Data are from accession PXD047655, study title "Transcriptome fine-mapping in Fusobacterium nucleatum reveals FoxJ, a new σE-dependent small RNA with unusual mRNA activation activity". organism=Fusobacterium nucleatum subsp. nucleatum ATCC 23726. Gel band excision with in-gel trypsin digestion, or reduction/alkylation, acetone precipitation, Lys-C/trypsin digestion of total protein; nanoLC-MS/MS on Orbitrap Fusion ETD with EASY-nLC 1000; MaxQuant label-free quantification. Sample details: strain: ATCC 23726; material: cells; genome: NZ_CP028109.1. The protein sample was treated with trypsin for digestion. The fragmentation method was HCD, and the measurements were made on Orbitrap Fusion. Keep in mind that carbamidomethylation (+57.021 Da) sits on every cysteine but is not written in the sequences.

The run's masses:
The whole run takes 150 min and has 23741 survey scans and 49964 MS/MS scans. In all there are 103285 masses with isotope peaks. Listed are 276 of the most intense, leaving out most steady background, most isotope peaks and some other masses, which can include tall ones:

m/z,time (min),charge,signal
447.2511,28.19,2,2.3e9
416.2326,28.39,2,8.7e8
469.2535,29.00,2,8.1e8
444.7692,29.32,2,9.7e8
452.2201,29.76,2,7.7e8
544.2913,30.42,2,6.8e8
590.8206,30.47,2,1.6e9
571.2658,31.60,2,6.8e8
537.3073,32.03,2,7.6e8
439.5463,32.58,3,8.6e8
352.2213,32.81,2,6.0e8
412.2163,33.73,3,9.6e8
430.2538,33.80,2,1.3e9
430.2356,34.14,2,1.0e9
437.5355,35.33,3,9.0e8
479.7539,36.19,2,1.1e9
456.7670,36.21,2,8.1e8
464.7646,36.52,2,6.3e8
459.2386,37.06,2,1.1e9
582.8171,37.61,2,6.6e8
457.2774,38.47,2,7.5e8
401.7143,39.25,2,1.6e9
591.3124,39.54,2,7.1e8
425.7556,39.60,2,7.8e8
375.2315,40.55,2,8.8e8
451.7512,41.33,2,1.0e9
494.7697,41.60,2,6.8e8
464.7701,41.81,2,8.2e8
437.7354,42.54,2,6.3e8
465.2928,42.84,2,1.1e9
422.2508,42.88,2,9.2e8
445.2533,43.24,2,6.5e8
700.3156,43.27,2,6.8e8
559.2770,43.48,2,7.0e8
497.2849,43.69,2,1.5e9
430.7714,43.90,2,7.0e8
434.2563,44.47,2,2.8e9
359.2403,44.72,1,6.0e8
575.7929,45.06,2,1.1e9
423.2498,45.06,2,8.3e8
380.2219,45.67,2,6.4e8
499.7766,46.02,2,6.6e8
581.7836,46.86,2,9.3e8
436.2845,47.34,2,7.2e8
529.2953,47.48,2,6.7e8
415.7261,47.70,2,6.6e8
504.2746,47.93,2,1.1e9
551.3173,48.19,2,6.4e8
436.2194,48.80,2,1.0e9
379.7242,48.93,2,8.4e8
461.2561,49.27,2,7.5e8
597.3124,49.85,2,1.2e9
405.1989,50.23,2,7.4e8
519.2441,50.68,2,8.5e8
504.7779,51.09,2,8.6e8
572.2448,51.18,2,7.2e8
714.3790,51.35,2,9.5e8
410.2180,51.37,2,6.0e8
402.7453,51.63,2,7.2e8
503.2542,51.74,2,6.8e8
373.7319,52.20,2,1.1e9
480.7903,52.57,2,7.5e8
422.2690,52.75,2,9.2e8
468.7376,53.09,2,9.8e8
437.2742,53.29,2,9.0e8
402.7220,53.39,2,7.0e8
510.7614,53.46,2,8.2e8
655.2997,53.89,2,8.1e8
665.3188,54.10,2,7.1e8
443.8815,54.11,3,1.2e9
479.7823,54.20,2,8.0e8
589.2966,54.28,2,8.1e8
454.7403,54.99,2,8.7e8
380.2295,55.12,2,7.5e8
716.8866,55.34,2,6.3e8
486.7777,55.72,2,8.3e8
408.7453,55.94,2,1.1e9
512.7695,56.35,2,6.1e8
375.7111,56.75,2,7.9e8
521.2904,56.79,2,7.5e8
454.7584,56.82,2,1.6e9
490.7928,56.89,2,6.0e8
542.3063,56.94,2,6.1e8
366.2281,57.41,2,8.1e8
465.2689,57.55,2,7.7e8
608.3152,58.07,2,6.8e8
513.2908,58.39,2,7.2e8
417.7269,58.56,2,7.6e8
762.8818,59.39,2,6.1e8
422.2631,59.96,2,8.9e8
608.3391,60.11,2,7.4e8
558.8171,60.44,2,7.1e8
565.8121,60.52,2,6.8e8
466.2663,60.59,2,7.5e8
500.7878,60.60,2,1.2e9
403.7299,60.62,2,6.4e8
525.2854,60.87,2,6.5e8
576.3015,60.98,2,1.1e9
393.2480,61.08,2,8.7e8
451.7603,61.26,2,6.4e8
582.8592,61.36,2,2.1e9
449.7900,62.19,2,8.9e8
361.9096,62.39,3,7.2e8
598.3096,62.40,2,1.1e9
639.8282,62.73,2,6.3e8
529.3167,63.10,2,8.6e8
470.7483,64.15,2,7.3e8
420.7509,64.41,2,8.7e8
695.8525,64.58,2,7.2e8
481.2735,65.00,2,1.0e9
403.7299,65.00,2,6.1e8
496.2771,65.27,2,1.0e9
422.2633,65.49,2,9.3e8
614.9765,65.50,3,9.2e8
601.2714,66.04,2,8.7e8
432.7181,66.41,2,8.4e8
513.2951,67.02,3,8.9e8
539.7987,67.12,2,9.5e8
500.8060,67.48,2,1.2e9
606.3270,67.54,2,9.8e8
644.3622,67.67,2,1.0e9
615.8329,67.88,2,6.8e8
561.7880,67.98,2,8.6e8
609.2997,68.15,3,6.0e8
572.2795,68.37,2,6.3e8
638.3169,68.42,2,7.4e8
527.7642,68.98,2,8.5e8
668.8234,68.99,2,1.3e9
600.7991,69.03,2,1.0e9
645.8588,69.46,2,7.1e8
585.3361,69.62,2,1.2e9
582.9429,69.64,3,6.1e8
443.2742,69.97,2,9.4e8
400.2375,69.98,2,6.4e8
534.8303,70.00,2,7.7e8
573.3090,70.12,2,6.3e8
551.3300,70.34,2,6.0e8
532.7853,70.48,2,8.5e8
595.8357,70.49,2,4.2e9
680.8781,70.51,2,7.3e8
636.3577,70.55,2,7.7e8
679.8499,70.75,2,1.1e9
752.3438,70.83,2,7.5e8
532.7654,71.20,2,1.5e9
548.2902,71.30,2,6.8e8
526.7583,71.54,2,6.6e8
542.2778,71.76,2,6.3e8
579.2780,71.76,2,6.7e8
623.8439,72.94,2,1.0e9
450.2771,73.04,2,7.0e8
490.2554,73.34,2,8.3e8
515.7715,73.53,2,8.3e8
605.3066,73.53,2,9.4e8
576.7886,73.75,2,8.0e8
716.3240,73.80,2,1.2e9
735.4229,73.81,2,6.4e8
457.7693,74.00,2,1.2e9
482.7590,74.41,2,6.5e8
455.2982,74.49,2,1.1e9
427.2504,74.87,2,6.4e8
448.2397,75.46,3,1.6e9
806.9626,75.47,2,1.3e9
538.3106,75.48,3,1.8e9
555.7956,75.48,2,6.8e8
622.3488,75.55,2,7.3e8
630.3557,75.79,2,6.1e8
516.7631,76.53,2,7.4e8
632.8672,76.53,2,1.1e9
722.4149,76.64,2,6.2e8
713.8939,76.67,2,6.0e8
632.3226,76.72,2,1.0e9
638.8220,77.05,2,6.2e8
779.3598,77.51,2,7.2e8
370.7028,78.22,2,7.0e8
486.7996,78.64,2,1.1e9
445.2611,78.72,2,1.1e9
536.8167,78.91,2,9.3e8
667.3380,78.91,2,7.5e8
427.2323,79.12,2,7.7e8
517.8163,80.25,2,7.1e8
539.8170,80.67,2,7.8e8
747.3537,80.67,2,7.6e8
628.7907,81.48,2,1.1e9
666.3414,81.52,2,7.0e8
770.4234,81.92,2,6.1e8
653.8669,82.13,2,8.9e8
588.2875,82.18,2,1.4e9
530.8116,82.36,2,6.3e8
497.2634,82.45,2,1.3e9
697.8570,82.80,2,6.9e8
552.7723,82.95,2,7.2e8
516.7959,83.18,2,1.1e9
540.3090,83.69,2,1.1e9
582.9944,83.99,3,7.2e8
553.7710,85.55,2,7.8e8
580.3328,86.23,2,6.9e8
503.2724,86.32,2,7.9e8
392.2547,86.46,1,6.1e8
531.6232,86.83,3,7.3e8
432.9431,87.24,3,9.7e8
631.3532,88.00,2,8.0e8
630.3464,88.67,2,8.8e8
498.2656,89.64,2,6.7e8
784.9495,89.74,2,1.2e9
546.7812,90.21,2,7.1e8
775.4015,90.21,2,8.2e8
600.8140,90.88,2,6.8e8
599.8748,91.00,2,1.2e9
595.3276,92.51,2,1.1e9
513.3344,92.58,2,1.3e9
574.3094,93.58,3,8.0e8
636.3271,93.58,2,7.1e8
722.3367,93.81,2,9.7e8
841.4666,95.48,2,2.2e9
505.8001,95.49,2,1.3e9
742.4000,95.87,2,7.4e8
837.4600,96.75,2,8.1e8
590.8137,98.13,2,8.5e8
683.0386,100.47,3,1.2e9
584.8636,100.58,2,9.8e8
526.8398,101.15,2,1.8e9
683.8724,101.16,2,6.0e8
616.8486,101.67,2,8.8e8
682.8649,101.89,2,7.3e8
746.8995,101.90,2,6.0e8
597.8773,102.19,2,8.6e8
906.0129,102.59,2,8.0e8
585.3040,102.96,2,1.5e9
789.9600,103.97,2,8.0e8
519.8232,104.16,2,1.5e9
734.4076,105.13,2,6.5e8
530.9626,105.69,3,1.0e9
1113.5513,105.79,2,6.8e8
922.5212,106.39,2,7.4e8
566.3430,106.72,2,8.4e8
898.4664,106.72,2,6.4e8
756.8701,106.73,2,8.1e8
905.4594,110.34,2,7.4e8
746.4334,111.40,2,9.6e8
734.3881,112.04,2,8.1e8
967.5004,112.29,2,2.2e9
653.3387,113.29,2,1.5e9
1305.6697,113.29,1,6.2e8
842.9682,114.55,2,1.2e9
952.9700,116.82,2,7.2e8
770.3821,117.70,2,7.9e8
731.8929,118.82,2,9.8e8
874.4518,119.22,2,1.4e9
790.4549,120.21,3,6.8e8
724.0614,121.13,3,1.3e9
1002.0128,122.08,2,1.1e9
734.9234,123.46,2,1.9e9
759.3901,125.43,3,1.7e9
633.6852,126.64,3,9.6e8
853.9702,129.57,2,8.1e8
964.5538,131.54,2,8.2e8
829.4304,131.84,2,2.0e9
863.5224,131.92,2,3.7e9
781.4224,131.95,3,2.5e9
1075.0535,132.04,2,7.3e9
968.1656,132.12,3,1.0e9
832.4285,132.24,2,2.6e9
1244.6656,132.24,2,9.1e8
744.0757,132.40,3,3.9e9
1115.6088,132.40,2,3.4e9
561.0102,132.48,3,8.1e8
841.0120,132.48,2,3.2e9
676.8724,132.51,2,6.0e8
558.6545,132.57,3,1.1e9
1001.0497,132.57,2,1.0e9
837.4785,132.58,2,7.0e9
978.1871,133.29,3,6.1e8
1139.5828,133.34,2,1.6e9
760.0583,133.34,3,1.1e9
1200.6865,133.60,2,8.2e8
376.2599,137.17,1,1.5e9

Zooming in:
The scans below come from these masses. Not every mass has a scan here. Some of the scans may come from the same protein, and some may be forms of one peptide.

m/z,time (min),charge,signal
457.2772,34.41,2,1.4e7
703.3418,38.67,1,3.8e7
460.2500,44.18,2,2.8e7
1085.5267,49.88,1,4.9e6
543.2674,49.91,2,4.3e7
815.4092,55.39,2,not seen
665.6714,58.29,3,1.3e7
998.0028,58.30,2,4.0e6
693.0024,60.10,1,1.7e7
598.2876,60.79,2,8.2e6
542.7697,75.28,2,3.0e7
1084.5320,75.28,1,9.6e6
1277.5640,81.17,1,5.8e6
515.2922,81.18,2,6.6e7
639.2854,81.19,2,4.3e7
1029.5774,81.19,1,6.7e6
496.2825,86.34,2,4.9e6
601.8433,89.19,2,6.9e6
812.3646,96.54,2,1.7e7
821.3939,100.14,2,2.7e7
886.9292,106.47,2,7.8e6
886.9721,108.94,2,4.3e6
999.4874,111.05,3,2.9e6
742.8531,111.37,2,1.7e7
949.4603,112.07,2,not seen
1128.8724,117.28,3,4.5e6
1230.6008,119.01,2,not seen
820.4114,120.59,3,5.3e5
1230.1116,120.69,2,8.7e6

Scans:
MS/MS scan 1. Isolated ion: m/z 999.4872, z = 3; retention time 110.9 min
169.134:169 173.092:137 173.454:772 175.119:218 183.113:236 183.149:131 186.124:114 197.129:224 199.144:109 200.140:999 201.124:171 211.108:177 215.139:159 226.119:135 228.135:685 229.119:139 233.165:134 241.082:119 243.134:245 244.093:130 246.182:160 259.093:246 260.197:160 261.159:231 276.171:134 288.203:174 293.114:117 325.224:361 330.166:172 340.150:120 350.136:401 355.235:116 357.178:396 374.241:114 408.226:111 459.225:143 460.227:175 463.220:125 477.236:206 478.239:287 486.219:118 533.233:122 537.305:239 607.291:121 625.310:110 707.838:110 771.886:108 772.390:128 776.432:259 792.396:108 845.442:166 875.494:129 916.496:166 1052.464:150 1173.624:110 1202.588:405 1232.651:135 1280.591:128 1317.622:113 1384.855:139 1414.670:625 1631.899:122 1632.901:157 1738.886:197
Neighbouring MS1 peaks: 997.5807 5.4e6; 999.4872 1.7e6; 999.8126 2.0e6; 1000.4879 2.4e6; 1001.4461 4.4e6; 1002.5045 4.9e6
Matched peaks: 246.182: y2 +VK; 374.241: y3 +Q; 537.305: y4 +Y; 1202.588: y10; 1317.622: y11 +N[+0.9840]; 1414.670: y12 +P; 707.838: y12²⁺; 771.886: y13²⁺ +K; 1738.886: y15 +PV; 228.135: b2 +NL; 357.178: b3 +E; 486.219: b4 +E; 211.108: b2-NH3; 340.150: b3-NH3; 200.140: a2; 325.224: PVK internal; 350.136: YGE internal; 463.220: GEYL internal; 772.390: y13²⁺ isotope
Putative IDs:
1) NLEEFYGEYLPVKPN[+0.9840]GTFMTQYQVK (90%)

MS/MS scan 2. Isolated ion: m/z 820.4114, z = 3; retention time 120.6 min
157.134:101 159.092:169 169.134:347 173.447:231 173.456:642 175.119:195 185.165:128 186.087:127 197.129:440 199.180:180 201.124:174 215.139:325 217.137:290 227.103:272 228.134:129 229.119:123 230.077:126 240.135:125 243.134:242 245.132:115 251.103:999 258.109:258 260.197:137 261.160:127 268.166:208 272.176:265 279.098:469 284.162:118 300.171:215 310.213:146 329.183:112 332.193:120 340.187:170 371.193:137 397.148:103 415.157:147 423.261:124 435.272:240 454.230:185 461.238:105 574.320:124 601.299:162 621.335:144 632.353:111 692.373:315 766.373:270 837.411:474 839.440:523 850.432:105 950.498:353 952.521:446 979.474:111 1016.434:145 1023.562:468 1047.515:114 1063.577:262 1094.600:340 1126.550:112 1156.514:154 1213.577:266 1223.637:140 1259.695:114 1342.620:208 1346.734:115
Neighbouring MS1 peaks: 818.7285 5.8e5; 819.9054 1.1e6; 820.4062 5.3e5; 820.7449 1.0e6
Matched peaks: 260.197: y2 +LK; 423.261: y3 +Y; 766.373: y6 +NND; 837.411: y7 +A; 950.498: y8 +I; 1063.577: y9 +I; 1259.695: y11 +PV; 1346.734: y12 +S; 279.098: b2 +DY; 251.103: a2; 284.162: SPV internal; 310.213: PVI internal; 340.187: PEL internal; 415.157: ANND internal; 454.230: PELN internal; 601.299: PELNF internal
Putative IDs:
1) DYAPELNFYSPVIIANNDYLK (90%)
Probable second peptide in the scan: IWESFEEFLEANK (2+), giving 300.171: b2; 332.193: y3; 461.238: y4; 574.320: y5; 850.432: y7; 979.474: y8; 1126.550: y9; 1213.577: y10; 1342.620: y11

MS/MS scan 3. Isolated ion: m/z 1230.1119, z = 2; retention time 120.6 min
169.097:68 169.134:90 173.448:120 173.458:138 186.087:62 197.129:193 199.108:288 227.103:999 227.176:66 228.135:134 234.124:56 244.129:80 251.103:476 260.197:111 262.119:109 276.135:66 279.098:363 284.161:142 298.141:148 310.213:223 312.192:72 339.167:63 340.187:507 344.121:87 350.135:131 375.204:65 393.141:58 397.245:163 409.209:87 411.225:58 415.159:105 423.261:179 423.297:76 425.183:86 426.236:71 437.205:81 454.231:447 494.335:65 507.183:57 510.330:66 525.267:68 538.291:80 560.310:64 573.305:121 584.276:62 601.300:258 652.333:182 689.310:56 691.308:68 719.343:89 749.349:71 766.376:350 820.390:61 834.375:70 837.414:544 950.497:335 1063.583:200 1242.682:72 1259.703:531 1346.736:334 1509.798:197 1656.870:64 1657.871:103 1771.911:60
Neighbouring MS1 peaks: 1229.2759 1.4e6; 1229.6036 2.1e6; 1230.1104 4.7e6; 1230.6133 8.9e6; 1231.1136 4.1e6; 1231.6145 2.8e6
Same neutral mass as scan 2, at another charge and at about the same time. Recurring here: that scan's y2, y3, y6, y7, y8, y9, y11 and y12.
Matched peaks: 260.197: y2 +LK; 423.261: y3 +Y; 538.291: y4 +D; 652.333: y5 +N; 766.376: y6 +N; 837.414: y7 +A; 950.497: y8 +I; 1063.583: y9 +I; 1259.703: y11 +PV; 1346.736: y12 +S; 1509.798: y13 +Y; 1656.870: y14 +F; 279.098: b2 +DY; 350.135: b3 +A; 689.310: b6 +PEL; 749.349: y6-NH3; 820.390: y7-NH3; 1242.682: y11-NH3; 251.103: a2; 169.097: AP internal; 169.134: PV-CO internal; 186.087: AN internal; 197.129: PV internal; 199.108: PE-CO internal; 227.103: PE internal; 227.176: II internal; 228.135: LN internal; 234.124: NF-CO internal; 262.119: NF internal; 284.161: SPV internal; 298.141: APE internal; 310.213: PVI internal; 340.187: PEL internal; 344.121: NND internal; 375.204: LNF internal; 393.141: NDY internal; 397.245: SPVI internal; 411.225: APEL internal; 415.159: ANND internal; 423.297: PVII internal; 425.183: NFY internal; 454.231: PELN internal; 494.335: PVIIA internal; 507.183: NNDY internal; 601.300: PELNF internal; 1657.871: y14 isotope
Putative IDs:
1) DYAPELNFYSPVIIANNDYLK (99%)

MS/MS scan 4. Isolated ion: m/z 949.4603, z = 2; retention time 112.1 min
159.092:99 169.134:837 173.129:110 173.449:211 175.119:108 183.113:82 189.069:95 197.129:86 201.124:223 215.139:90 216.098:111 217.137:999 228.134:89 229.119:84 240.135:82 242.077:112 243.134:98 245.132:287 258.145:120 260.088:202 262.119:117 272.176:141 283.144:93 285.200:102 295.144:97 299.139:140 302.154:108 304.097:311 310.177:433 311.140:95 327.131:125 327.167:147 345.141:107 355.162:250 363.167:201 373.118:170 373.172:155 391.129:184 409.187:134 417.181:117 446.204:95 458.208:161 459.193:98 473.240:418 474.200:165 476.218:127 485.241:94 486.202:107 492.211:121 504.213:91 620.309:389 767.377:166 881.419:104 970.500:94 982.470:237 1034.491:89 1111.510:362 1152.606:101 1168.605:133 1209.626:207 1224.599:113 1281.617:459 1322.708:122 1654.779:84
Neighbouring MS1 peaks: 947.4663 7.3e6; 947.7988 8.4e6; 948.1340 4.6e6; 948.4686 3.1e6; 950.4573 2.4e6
Matched peaks: 310.177: y2 +YK; 473.240: y3 +Y; 620.309: y4 +F; 767.377: y5 +F; 881.419: y6 +N; 982.470: y7 +T; 1111.510: y8 +E; 1224.599: y9 +I; 1281.617: y10 +G; 245.132: b2 +IM; 302.154: b3 +G; 417.181: b4 +D; 504.213: b5 +S; 486.202: b5-H2O; 217.137: a2; 476.218: a5; 240.135: SLG-H2O internal; 242.077: GDS-H2O internal; 258.145: SLG internal; 260.088: GDS internal; 304.097: MGD internal; 327.131: ETN-H2O internal; 345.141: ETN internal; 363.167: TNF internal; 373.172: GDSL internal; 391.129: MGDS internal; 409.187: NFF internal; 458.208: FFY internal; 474.200: FYY internal; 492.211: ETNF internal
Putative IDs:
1) IMGDSLGIETNFFYYK (99%)

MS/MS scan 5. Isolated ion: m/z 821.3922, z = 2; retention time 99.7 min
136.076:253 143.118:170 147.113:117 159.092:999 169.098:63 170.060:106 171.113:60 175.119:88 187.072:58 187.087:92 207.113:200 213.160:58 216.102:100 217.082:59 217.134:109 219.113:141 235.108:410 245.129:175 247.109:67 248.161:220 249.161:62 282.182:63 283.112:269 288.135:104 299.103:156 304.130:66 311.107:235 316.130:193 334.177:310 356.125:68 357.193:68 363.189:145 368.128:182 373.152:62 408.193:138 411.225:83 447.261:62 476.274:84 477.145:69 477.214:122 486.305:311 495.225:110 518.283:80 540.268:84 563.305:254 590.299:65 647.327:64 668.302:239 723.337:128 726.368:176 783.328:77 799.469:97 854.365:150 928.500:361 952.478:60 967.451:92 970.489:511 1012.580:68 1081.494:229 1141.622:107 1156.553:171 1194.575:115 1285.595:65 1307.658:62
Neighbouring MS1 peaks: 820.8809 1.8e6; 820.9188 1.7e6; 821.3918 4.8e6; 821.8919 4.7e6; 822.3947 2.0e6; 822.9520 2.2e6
Matched peaks: 147.113: y1 +K; 248.161: y2 +T; 363.189: y3 +D; 476.274: y4 +I; 563.305: y5 +S; 726.368: y6 +Y; 970.489: y8 +PF; 1156.553: y10 +GE; 1285.595: y11 +E; 171.113: b2 +GI; 357.193: b3 +W; 952.478: y8-H2O; 143.118: a2; 373.152: WEG internal; 408.193: PFY internal; 495.225: PFYS internal; 723.337: PFYSID internal; 136.076: imm. Y; 159.092: imm. W
Putative IDs:
1) GIWEGEPFYSIDTK (99%)
Probable second peptide in the scan: M[+15.9949]YGMDVPALEEELK (2+), giving 311.107: b2; 368.128: b3; 518.283: y4; 647.327: y5; 928.500: y8

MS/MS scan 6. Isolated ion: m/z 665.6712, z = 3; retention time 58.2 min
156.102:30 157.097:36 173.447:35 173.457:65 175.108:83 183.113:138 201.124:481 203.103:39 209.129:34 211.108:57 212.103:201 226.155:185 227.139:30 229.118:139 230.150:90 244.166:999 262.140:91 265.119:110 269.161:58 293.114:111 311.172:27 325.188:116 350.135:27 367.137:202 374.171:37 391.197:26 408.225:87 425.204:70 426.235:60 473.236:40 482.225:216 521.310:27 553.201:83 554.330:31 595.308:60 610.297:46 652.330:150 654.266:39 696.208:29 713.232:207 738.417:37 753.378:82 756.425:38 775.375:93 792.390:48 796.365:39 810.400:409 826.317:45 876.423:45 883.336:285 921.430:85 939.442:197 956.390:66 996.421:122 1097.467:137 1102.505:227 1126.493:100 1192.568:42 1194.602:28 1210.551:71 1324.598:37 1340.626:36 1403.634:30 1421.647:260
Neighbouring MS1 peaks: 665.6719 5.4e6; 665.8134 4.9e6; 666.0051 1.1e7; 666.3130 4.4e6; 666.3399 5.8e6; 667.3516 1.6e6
Matched peaks: 244.166: y2 +PK; 473.236: y5 +GGD; 610.297: y6 +H; 796.365: y8 +GE; 956.390: y9 +C; 1126.493: y11 +GI; 1340.626: y13 +TI; 203.103: b2 +TT; 756.425: b7; 876.423: b17²⁺; 226.155: y2-H2O; 227.139: y2-NH3; 775.375: y15-H2O²⁺; 157.097: b3-H2O²⁺; 738.417: b7-H2O; 753.378: b14-NH3²⁺; 810.400: b16-NH3²⁺; 175.108: a2; 325.188: PNL internal; 367.137: HGGD internal; 426.235: PNLT internal
Putative IDs:
1) TTKPNLTIGICGEHGGDPK (99%)

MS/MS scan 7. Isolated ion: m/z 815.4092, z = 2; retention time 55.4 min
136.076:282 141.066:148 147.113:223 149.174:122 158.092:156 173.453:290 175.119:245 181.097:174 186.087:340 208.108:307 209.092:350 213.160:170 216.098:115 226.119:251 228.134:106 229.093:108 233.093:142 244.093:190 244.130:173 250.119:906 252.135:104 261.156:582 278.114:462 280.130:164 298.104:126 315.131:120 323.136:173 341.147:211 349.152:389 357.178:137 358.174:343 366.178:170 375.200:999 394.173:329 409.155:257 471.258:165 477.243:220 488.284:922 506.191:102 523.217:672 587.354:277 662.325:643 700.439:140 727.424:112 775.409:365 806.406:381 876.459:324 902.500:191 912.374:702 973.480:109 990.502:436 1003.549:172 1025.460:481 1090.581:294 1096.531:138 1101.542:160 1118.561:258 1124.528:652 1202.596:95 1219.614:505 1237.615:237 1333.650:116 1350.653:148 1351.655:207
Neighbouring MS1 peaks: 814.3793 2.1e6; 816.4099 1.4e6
Matched peaks: 147.113: y1 +K; 261.156: y2 +N; 375.200: y3 +N; 488.284: y4 +I; 587.354: y5 +V; 700.439: y6 +L; 902.500: y8 +SD; 1003.549: y9 +T; 1090.581: y10 +S; 1219.614: y11 +E; 1333.650: y12 +N; 226.119: b2 +QP; 244.130: y2-NH3; 358.174: y3-NH3; 471.258: y4-NH3; 1202.596: y11-NH3; 208.108: b2-H2O; 209.092: b2-NH3; 280.130: b3-NH3; 394.173: b4-NH3; 523.217: b5-NH3; 912.374: b9-H2O; 1025.460: b10-H2O; 1124.528: b11-H2O; 1237.615: b12-H2O; 1351.655: b13-H2O; 806.406: parent-H2O²⁺; 158.092: AN-CO internal; 186.087: AN internal; 213.160: LV internal; 216.098: NE-CO internal; 228.134: IN internal; 229.093: NN internal; 244.093: NE internal; 315.131: ANE internal
Putative IDs:
1) QPANESTSDLVINNK (99%)

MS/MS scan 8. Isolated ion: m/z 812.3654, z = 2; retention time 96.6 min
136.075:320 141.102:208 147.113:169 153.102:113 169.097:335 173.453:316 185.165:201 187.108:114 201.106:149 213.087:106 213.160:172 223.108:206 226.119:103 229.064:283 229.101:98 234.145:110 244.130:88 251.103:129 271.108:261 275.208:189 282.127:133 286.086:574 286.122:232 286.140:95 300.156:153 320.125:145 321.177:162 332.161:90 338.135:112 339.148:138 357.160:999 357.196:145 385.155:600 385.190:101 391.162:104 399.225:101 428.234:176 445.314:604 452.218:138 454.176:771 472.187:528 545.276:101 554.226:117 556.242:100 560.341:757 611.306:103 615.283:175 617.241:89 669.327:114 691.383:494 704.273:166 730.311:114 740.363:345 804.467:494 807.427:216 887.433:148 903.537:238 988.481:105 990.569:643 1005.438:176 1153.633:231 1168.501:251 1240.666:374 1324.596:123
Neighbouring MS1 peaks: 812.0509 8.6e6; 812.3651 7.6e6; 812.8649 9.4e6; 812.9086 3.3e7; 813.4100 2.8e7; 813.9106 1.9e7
Matched peaks: 147.113: y1 +K; 234.145: y2 +S; 321.177: y3 +S; 452.218: y4 +M; 615.283: y5 +Y; 730.311: y6 +D; 1005.438: y8 +FQ; 1168.501: y9 +Y; 1324.596: y11 +GV; 169.097: b2 +AP; 357.160: b4 +MG; 282.127: b3-H2O; 339.148: b4-H2O; 141.102: a2; 286.122: PMG internal; 385.190: PMGV internal; 391.162: FQD internal; 554.226: YFQD internal; 136.075: imm. Y
Putative IDs:
1) APMGVYFQDYMSSK (98%)

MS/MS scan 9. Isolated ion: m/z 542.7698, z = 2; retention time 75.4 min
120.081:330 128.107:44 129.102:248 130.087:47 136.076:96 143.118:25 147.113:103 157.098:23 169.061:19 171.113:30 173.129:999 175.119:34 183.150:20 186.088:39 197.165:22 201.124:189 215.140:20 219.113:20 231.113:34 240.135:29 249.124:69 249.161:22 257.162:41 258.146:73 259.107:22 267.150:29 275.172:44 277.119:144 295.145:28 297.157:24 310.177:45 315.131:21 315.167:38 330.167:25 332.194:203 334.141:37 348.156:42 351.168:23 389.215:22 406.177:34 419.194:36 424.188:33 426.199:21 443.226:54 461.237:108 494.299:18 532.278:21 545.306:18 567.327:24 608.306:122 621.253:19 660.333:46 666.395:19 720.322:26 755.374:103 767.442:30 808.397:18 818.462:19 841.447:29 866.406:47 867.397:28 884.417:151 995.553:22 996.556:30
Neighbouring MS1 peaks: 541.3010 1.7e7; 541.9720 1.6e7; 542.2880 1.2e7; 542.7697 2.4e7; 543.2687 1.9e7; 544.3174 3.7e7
Matched peaks: 147.113: y1 +K; 275.172: y2 +Q; 332.194: y3 +G; 461.237: y4 +E; 608.306: y5 +F; 755.374: y6 +F; 884.417: y7 +E; 201.124: b2 +SI; 330.167: b3 +E; 129.102: y1-H2O; 130.087: y1-NH3; 257.162: y2-H2O; 258.146: y2-NH3; 315.167: y3-NH3; 443.226: y4-H2O; 866.406: y7-H2O; 867.397: y7-NH3; 173.129: a2; 186.088: GQ internal; 249.124: EF-CO internal; 259.107: EF-H2O internal; 267.150: FF-CO internal; 277.119: EF internal; 295.145: FF internal; 315.131: EGQ internal; 334.141: FEG internal; 406.177: EFF-H2O internal; 424.188: EFF internal; 120.081: imm. F
Putative IDs:
1) SIEFFEGQK (99%)

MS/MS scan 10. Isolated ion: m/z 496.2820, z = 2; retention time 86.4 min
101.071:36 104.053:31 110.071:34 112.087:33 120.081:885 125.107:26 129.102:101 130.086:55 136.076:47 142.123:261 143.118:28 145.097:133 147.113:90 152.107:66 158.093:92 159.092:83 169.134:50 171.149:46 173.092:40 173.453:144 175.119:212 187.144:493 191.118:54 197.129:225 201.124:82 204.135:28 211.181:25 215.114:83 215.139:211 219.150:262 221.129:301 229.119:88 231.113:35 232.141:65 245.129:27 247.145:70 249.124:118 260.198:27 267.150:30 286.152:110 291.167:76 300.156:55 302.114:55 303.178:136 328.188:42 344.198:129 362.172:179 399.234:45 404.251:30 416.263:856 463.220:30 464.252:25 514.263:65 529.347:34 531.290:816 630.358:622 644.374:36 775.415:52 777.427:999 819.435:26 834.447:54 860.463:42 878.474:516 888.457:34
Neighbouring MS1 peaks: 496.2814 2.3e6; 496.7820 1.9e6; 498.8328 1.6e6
Matched peaks: 175.119: y1 +R; 232.141: y2 +G; 303.178: y3 +A; 416.263: y4 +L; 531.290: y5 +D; 630.358: y6 +V; 777.427: y7 +F; 878.474: y8 +T; 215.139: b2 +IT; 158.093: y1-NH3; 215.114: y2-NH3; 286.152: y3-NH3; 399.234: y4-NH3; 514.263: y5-NH3; 860.463: y8-H2O; 197.129: b2-H2O; 344.198: b3-H2O; 187.144: a2; 201.124: DL-CO internal; 219.150: FV-CO internal; 221.129: TF-CO internal; 229.119: DL internal; 231.113: TF-H2O internal; 247.145: FV internal; 249.124: TF internal; 300.156: DLA internal; 328.188: VDL internal; 362.172: FVD internal; 463.220: TFVD internal; 112.087: imm. R-NH3; 120.081: imm. F
Putative IDs:
1) ITFVDLAGR (99%)

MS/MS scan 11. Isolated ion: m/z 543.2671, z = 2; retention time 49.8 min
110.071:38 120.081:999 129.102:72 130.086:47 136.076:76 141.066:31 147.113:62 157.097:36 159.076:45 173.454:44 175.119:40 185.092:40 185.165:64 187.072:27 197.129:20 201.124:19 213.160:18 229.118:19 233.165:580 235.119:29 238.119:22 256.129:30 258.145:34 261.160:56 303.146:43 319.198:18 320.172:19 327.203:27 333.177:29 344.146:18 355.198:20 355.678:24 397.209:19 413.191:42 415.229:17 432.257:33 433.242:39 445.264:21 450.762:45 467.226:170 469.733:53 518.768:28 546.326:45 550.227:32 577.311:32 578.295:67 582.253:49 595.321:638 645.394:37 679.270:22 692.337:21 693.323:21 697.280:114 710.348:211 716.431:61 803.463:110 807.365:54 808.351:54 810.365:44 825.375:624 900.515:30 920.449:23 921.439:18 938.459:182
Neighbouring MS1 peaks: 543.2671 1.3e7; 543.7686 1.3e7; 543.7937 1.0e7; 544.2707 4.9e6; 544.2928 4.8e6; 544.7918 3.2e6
Matched peaks: 147.113: y1 +K; 432.257: y3 +RE; 595.321: y4 +Y; 710.348: y5 +D; 355.678: y5²⁺; 825.375: y6 +D; 413.191: y6²⁺; 938.459: y7 +L; 469.733: y7²⁺; 261.160: b2 +FL; 129.102: y1-H2O; 130.086: y1-NH3; 258.145: y2-H2O; 415.229: y3-NH3; 577.311: y4-H2O; 578.295: y4-NH3; 692.337: y5-H2O; 693.323: y5-NH3; 807.365: y6-H2O; 808.351: y6-NH3; 920.449: y7-H2O; 921.439: y7-NH3; 233.165: a2; 201.124: LD-CO internal; 229.118: LD internal; 320.172: YR internal; 344.146: LDD internal; 550.227: DDYR internal; 120.081: imm. F; 136.076: imm. Y
Putative IDs:
1) FLDDYREK (99%)

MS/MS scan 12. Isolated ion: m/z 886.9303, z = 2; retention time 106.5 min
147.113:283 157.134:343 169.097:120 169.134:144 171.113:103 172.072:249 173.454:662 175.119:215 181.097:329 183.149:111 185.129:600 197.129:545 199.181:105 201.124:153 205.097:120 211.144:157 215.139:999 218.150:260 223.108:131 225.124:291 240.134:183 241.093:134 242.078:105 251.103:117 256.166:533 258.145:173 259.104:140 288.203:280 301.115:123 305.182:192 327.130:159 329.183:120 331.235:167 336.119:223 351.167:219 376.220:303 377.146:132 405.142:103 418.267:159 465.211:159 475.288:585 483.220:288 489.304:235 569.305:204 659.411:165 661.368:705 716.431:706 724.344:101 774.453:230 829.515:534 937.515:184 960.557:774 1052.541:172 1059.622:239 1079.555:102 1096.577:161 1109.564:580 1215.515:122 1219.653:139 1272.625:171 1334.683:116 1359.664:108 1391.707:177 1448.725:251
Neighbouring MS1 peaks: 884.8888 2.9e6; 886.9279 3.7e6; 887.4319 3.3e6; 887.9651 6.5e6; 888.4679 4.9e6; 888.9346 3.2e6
Matched peaks: 147.113: y1 +K; 218.150: y2 +A; 331.235: y3 +L; 418.267: y4 +S; 475.288: y5 +G; 661.368: y6 +W; 774.453: y7 +L; 937.515: y8 +Y; 1052.541: y9 +D; 1109.564: y10 +G; 1272.625: y11 +Y; 1359.664: y12 +S; 201.124: y2-NH3; 225.124: b2-H2O; 483.220: b5-H2O; 215.139: a2; 240.134: GSL-H2O internal; 241.093: GNS-H2O internal; 258.145: GSL internal; 259.104: GNS internal; 329.183: GSLA internal; 336.119: YGD internal
Putative IDs:
1) EIGNSYGDYLWGSLAK (99%)

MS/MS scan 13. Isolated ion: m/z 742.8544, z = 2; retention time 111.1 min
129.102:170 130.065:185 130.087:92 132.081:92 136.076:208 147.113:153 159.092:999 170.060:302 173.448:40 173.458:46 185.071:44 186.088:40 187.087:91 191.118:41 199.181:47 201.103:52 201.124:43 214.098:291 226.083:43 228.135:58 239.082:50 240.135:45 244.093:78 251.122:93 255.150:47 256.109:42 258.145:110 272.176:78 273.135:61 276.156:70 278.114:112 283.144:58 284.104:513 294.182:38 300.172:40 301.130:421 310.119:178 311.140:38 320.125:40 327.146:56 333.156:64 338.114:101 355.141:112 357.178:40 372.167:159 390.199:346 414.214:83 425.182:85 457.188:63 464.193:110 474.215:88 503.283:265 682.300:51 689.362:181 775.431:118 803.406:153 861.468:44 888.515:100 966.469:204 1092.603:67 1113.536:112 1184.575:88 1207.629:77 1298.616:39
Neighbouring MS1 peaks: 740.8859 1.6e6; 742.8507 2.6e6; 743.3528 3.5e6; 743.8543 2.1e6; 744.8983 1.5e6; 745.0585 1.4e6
Matched peaks: 147.113: y1 +K; 276.156: y2 +E; 390.199: y3 +N; 503.283: y4 +L; 689.362: y5 +W; 803.406: y6 +N; 966.469: y7 +Y; 1113.536: y8 +F; 1184.575: y9 +A; 1298.616: y10 +N; 301.130: b2 +WN; 372.167: b3 +A; 682.300: b5 +FY; 129.102: y1-H2O; 130.087: y1-NH3; 258.145: y2-H2O; 284.104: b2-NH3; 355.141: b3-NH3; 273.135: a2; 186.088: NA internal; 226.083: NE-H2O internal; 228.135: LN internal; 244.093: NE internal; 272.176: WL-CO internal; 278.114: YN internal; 283.144: FY-CO internal; 300.172: WL internal; 311.140: FY internal; 333.156: NAF internal; 357.178: LNE internal; 414.214: NWL internal; 425.182: FYN internal; 464.193: YNW internal; 136.076: imm. Y; 159.092: imm. W
Putative IDs:
1) WNAFYNWLNEK (99%)

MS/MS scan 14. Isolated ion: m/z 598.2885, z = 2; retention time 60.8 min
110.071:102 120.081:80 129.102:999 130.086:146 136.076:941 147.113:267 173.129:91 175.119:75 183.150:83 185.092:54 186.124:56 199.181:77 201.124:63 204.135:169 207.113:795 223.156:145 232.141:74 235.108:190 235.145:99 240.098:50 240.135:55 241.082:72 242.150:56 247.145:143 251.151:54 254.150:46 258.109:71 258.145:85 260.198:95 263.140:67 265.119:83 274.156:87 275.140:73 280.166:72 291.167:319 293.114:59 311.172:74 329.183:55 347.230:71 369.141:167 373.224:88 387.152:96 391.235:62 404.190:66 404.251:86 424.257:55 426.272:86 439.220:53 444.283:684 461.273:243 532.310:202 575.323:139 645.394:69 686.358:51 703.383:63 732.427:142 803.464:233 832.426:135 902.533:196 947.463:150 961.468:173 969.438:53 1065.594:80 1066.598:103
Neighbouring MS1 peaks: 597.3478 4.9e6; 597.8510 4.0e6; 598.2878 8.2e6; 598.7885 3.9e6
Matched peaks: 147.113: y1 +K; 260.198: y2 +I; 347.230: y3 +S; 444.283: y4 +P; 575.323: y5 +M; 703.383: y6 +Q; 832.426: y7 +E; 961.468: y8 +E; 235.108: b2 +AY; 129.102: y1-H2O; 130.086: y1-NH3; 426.272: y4-H2O; 686.358: y6-NH3; 207.113: a2; 369.141: EEQ-H2O internal; 387.152: EEQ internal; 136.076: imm. Y
Putative IDs:
1) AYEEQMPSIK (99%)
Probable second peptide in the scan: KYVASLAGLSGK (2+), giving 204.135: y2; 291.167: y3; 391.235: b3; 404.251: y4; 461.273: y5; 532.310: y6; 645.394: y7; 732.427: y8; 803.464: y9; 902.533: y10; 1065.594: y11

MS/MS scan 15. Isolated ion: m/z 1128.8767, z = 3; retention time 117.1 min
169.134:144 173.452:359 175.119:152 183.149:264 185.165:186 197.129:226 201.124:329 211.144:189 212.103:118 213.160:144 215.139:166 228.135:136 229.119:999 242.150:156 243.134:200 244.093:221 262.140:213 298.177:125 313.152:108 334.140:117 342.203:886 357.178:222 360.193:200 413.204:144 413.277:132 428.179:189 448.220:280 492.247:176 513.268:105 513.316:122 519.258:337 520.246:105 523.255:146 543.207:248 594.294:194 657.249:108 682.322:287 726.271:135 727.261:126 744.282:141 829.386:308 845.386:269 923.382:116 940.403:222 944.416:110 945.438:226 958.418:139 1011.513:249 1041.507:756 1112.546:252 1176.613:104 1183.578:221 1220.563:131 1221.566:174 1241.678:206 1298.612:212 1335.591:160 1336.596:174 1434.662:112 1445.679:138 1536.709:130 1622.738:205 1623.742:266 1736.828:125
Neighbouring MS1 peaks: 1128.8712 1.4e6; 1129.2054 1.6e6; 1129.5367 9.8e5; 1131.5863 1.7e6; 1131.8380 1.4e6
Matched peaks: 262.140: y2 +DK; 448.220: y3 +W; 519.258: y4 +A; 682.322: y5 +Y; 845.386: y6 +Y; 1041.507: y8 +PV; 1112.546: y9 +A; 1183.578: y10 +A; 1298.612: y11 +D; 1445.679: y12 +F; 229.119: b2 +VE; 342.203: b3 +L; 201.124: a2; 298.177: PLS internal; 313.152: PNT internal; 334.140: AFD internal; 360.193: PVY internal; 428.179: PNTD internal; 523.255: PVYY internal; 543.207: PNTDD internal; 594.294: PVYYA internal; 657.249: PNTDDN internal
Putative IDs:
1) VELVPNTDDNSITPLSNGAFDAAPVYYAWDK picked at isotope +2 (50%)
2) VELVPNTDDNSITPLSN[+0.9840]GAFDAAPVYYAWDK picked at isotope +1 (30%)
3) VELVPNTDDN[+0.9840]SITPLSNGAFDAAPVYYAWDK picked at isotope +1 (5%)
4) VELVPN[+0.9840]TDDNSITPLSNGAFDAAPVYYAWDK picked at isotope +1 (5%)

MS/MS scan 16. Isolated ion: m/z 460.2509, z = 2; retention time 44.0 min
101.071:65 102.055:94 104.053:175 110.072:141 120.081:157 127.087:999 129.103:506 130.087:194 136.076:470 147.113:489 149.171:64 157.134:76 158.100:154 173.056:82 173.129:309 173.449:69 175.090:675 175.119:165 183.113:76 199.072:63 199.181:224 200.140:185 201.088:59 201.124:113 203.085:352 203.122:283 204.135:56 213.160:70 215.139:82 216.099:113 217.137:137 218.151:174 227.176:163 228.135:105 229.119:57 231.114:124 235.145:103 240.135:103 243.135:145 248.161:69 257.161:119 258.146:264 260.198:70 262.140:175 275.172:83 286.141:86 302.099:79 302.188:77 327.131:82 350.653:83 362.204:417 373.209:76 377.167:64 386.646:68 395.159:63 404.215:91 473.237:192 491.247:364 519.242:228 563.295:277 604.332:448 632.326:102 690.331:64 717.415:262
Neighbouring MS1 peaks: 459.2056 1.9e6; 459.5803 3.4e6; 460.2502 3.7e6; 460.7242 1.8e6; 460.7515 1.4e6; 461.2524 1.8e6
Matched peaks: 147.113: y1 +K; 275.172: y2 +Q; 362.204: y3 +S; 491.247: y4 +E; 604.332: y5 +I; 717.415: y6 +I; 203.085: b2 +AM; 129.103: y1-H2O; 130.087: y1-NH3; 257.161: y2-H2O; 258.146: y2-NH3; 473.237: y4-H2O; 175.090: a2; 101.071: imm. Q; 102.055: imm. E; 104.053: imm. M
Putative IDs:
1) AMIIESQK (99%)

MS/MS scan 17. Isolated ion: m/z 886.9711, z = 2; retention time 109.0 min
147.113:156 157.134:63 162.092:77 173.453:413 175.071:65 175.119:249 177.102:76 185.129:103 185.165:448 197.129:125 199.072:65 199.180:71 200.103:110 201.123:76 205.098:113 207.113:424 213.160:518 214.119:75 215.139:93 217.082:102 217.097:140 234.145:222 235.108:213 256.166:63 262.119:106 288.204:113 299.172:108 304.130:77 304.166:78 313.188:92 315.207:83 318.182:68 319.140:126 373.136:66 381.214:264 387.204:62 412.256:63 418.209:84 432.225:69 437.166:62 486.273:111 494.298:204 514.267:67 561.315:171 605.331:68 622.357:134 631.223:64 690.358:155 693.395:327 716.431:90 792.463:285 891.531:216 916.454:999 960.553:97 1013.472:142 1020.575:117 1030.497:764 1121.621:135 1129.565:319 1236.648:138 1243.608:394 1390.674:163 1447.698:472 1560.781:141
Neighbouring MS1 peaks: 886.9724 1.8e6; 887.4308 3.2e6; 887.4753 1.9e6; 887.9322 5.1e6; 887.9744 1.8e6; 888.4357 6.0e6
Matched peaks: 175.119: y1 +R; 561.315: y4 +TWV; 690.358: y5 +E; 916.454: y7 +PE; 1030.497: y8 +N; 1129.565: y9 +V; 1243.608: y10 +N; 1390.674: y11 +F; 1447.698: y12 +G; 1560.781: y13 +I; 213.160: b2 +VL; 1013.472: y8-NH3; 185.165: a2; 177.102: GF-CO internal; 205.098: GF internal; 214.119: NV internal; 262.119: FN internal; 318.182: IGF internal; 319.140: GFN internal; 387.204: TWV internal; 418.209: GFNV internal; 432.225: IGFN internal
Putative IDs:
1) VLIGFNVNPEETWVR (99%)
Probable second peptide in the scan: FSSDTDTEVVAQLFSK (2+), giving 147.113: y1; 234.145: y2; 235.108: b2; 381.214: y3; 437.166: b4; 494.298: y4; 622.357: y5; 693.395: y6; 792.463: y7; 891.531: y8; 1020.575: y9; 1121.621: y10; 1236.648: y11

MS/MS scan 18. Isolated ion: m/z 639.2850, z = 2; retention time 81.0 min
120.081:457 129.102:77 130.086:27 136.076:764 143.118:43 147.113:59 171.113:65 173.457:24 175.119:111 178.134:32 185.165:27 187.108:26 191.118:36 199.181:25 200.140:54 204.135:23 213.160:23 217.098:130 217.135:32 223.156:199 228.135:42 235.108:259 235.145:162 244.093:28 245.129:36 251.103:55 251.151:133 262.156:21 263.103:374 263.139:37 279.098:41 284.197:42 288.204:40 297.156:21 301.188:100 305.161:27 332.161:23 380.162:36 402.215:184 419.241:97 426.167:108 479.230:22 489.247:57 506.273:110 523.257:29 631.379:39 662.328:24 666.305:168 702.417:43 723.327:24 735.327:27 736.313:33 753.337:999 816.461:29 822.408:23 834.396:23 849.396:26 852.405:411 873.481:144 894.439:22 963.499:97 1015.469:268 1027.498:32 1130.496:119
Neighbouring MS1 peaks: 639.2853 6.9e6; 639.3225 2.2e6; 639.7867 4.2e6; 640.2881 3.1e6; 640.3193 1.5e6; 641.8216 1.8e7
Matched peaks: 175.119: y1 +R; 419.241: y3 +PF; 506.273: y4 +S; 666.305: y5 +C; 753.337: y6 +S; 852.405: y7 +V; 1015.469: y8 +Y; 1130.496: y9 +D; 263.103: b2 +FD; 426.167: b3 +Y; 305.161: y2-NH3; 402.215: y3-NH3; 489.247: y4-NH3; 735.327: y6-H2O; 736.313: y6-NH3; 834.396: y7-H2O; 235.108: a2; 187.108: VS internal; 217.135: PF-CO internal; 235.145: YV-CO internal; 245.129: PF internal; 251.103: DY-CO internal; 263.139: YV internal; 279.098: DY internal; 332.161: SPF internal; 120.081: imm. F; 136.076: imm. Y
Putative IDs:
1) FDYVSCSPFR (99%)

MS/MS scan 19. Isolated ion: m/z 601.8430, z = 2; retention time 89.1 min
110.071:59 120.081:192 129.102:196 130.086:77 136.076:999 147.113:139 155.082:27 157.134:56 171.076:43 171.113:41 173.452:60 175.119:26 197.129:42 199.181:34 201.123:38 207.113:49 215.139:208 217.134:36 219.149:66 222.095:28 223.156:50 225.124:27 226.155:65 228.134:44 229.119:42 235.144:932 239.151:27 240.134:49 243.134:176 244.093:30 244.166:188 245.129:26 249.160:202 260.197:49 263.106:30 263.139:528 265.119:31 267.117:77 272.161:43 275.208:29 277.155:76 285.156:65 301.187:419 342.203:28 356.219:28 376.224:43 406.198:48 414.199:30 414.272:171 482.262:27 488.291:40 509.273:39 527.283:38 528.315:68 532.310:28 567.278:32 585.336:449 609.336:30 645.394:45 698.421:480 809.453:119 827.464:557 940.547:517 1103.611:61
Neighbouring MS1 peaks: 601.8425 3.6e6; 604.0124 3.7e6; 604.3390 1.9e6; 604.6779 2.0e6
Matched peaks: 147.113: y1 +K; 244.166: y2 +P; 301.187: y3 +G; 414.272: y4 +L; 528.315: y5 +N; 585.336: y6 +G; 698.421: y7 +L; 827.464: y8 +E; 940.547: y9 +I; 1103.611: y10 +Y; 263.139: b2 +VY; 376.224: b3 +I; 129.102: y1-H2O; 130.086: y1-NH3; 226.155: y2-H2O; 809.453: y8-H2O; 245.129: b2-H2O; 235.144: a2; 155.082: GP internal; 171.113: LG internal; 215.139: IE-CO internal; 225.124: IE-H2O internal; 228.134: NL internal; 243.134: IE internal; 249.160: YI-CO internal; 277.155: YI internal; 285.156: LGN internal; 356.219: IEL internal; 406.198: YIE internal; 414.199: ELGN internal; 136.076: imm. Y
Putative IDs:
1) VYIELGNLGPK (99%)

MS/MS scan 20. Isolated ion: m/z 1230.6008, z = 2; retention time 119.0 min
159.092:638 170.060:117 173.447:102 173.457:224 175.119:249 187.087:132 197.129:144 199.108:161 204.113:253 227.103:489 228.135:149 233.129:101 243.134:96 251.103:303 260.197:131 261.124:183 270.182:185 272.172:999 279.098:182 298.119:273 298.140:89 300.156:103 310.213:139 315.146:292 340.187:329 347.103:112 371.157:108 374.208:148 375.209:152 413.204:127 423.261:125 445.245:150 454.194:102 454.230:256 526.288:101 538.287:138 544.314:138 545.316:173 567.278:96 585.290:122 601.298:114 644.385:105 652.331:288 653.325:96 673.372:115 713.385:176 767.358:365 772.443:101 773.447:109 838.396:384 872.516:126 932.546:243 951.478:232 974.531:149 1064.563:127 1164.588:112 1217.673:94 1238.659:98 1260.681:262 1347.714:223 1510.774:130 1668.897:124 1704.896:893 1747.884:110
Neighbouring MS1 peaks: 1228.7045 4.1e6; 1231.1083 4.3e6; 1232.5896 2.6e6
Relative to scan 2, this peptide measures about 0.97 Da heavier. The peaks in common include that scan's b2, y2 and y3. Moved by the same mass: scan 2's y6 to 767.358, y7 to 838.396, y8 to 951.478, y9 to 1064.563, y11 to 1260.681.
Matched peaks: 260.197: y2 +LK; 423.261: y3 +Y; 538.287: y4 +D; 652.331: y5 +N; 767.358: y6 +N[+0.9840]; 838.396: y7 +A; 951.478: y8 +I; 1064.563: y9 +I; 1260.681: y11 +PV; 1347.714: y12 +S; 1510.774: y13 +Y; 279.098: b2 +DY; 251.103: a2; 298.140: APE internal; 300.156: IAN[+0.9840] internal; 310.213: PVI internal; 340.187: PEL internal; 454.230: PELN internal; 601.298: PELNF internal
Putative IDs:
1) DYAPELNFYSPVIIAN[+0.9840]NDYLK (75%)
2) DYAPELNFYSPVIIANN[+0.9840]DYLK (25%)

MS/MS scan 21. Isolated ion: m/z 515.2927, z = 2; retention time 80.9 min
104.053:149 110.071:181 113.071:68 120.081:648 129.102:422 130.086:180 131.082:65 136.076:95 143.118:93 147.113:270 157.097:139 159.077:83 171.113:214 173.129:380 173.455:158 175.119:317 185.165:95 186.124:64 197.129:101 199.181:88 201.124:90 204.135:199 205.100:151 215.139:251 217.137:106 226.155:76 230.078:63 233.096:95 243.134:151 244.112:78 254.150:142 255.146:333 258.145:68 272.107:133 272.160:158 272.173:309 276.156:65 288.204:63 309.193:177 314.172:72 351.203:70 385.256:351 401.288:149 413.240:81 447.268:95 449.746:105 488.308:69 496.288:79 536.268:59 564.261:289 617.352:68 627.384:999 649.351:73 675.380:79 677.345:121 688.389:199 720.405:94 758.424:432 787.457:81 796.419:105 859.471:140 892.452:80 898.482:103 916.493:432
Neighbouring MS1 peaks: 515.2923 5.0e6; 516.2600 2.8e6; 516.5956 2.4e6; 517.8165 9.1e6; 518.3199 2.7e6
Matched peaks: 175.119: y1 +R; 272.173: y2 +P; 385.256: y3 +I; 627.384: y5 +IE; 859.471: y7 +TM; 916.493: y8 +G; 171.113: b2 +LG; 272.160: b3 +T; 255.146: y2-NH3; 496.288: y4-H2O; 898.482: y8-H2O; 449.746: y8-H2O²⁺; 254.150: b3-H2O; 143.118: a2; 104.053: imm. M
Putative IDs:
1) LGTMIEIPR (99%)

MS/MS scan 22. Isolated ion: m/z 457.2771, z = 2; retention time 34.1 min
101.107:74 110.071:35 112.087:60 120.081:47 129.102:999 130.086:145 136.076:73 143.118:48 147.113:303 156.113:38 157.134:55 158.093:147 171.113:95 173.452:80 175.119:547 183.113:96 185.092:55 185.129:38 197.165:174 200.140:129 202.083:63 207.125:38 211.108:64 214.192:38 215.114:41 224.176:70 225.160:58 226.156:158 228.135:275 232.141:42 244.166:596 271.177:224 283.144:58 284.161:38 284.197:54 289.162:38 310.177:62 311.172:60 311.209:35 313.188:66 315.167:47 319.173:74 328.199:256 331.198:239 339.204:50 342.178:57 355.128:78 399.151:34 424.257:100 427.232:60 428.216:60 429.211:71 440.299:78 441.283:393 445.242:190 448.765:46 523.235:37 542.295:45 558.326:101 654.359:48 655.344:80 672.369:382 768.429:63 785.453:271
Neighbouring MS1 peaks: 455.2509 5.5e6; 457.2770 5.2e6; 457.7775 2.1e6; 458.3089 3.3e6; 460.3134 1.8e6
Matched peaks: 147.113: y1 +K; 244.166: y2 +P; 331.198: y3 +S; 445.242: y4 +N; 558.326: y5 +I; 672.369: y6 +N; 785.453: y7 +L; 129.102: y1-H2O; 130.086: y1-NH3; 313.188: y3-H2O; 427.232: y4-H2O; 428.216: y4-NH3; 654.359: y6-H2O; 655.344: y6-NH3; 768.429: y7-NH3; 224.176: b2-H2O; 225.160: b2-NH3; 339.204: b3-NH3; 226.156: b4-H2O²⁺; 101.107: a1; 214.192: a2; 448.765: parent-NH3²⁺; 315.167: INS internal; 342.178: NIN internal; 429.211: NINS internal
Putative IDs:
1) KLNINSPK (99%)

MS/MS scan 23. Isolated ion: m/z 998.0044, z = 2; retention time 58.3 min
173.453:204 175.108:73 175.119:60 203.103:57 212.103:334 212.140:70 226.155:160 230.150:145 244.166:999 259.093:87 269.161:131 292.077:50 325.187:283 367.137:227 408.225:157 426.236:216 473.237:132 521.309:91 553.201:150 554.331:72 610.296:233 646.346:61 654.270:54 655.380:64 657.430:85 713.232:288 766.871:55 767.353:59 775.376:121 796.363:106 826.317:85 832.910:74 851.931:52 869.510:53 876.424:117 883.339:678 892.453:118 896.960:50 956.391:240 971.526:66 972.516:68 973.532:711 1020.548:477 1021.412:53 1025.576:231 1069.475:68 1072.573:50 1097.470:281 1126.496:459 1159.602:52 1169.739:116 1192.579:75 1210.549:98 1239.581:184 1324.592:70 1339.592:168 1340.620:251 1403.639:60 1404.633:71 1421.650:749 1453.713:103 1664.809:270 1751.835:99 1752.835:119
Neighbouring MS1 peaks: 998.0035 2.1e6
The same neutral mass as scan 6, in a different charge state and at about the same time. Recurring here: that scan's b17²⁺, y2, y5, y6, y8, y9, y11 and y13.
Matched peaks: 244.166: y2 +PK; 473.237: y5 +GGD; 610.296: y6 +H; 796.363: y8 +GE; 956.391: y9 +C; 1069.475: y10 +I; 1126.496: y11 +G; 1239.581: y12 +I; 1340.620: y13 +T; 1453.713: y14 +L; 1664.809: y16 +PN; 832.910: y16²⁺; 896.960: y17²⁺ +K; 203.103: b2 +TT; 655.380: b6; 869.510: b8 +TI; 1751.835: b17; 876.424: b17²⁺; 226.155: y2-H2O; 775.376: y15-H2O²⁺; 175.108: a2; 325.187: PNL internal; 367.137: HGGD internal; 426.236: PNLT internal; 1752.835: b17 isotope
Putative IDs:
1) TTKPNLTIGICGEHGGDPK (99%)

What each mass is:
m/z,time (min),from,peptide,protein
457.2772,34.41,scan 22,KLNINSPK,NMT1/THI5-like protein (D5RB01)
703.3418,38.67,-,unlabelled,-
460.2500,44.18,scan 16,AMIIESQK,NMT1/THI5-like protein (D5RB01)
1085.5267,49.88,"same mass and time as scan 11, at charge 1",FLDDYREK,ppdK
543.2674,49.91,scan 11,FLDDYREK,ppdK
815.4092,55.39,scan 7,QPANESTSDLVINNK,NMT1/THI5-like protein (D5RB01)
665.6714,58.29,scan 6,TTKPNLTIGICGEHGGDPK,ppdK
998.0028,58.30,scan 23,TTKPNLTIGICGEHGGDPK,ppdK
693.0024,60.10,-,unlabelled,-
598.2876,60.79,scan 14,AYEEQMPSIK,Periplasmic binding protein (D5RDH3)
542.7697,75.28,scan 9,SIEFFEGQK,ppdK
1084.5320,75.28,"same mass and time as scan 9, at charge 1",SIEFFEGQK,ppdK
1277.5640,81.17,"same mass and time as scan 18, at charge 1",FDYVSCSPFR,ppdK
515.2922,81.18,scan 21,LGTMIEIPR,ppdK
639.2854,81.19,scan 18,FDYVSCSPFR,ppdK
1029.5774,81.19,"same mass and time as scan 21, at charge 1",LGTMIEIPR,ppdK
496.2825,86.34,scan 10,ITFVDLAGR,Periplasmic binding protein (D5RDH3)
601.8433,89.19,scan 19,VYIELGNLGPK,Periplasmic binding protein (D5RDH3)
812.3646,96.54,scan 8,APMGVYFQDYMSSK,NMT1/THI5-like protein (D5RB01)
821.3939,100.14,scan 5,GIWEGEPFYSIDTK,ppdK
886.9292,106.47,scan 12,EIGNSYGDYLWGSLAK,Periplasmic binding protein (D5RDH3)
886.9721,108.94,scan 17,VLIGFNVNPEETWVR,Periplasmic binding protein (D5RDH3)
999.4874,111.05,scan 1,NLEEFYGEYLPVKPN[+0.9840]GTFMTQYQVK,Periplasmic binding protein (D5RDH3)
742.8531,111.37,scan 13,WNAFYNWLNEK,NMT1/THI5-like protein (D5RB01)
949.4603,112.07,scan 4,IMGDSLGIETNFFYYK,NMT1/THI5-like protein (D5RB01)
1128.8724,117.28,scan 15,VELVPNTDDNSITPLSNGAFDAAPVYYAWDK picked at isotope +2 (uncertain),NMT1/THI5-like protein (D5RB01)
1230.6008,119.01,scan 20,DYAPELNFYSPVIIAN[+0.9840]NDYLK (site uncertain),NMT1/THI5-like protein (D5RB01)
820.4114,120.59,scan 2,DYAPELNFYSPVIIANNDYLK,NMT1/THI5-like protein (D5RB01)
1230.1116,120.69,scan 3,DYAPELNFYSPVIIANNDYLK,NMT1/THI5-like protein (D5RB01)

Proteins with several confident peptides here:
- Scans 1, 10, 12, 14, 17 and 19: 6 peptides of Periplasmic binding protein (HMPREF0397_1258, D5RDH3). These scans cover residues 40-48, 96-105, 212-238, 284-298 and 356-380 of its 380 residues.
- Scans 2, 3, 4, 7, 8, 13, 15, 16, 20 and 22: 8 peptides of NMT1/THI5-like protein (HMPREF0397_0386, D5RB01). These scans cover residues 73-101, 127-134, 167-234, 277-284 and 305-315 of its 334 residues.
- Scans 5, 6, 9, 11, 18, 21 and 23: 6 peptides of Pyruvate, phosphate dikinase (ppdK, D5RDT8). These scans cover residues 716-724, 761-782 and 797-834 of its 851 residues.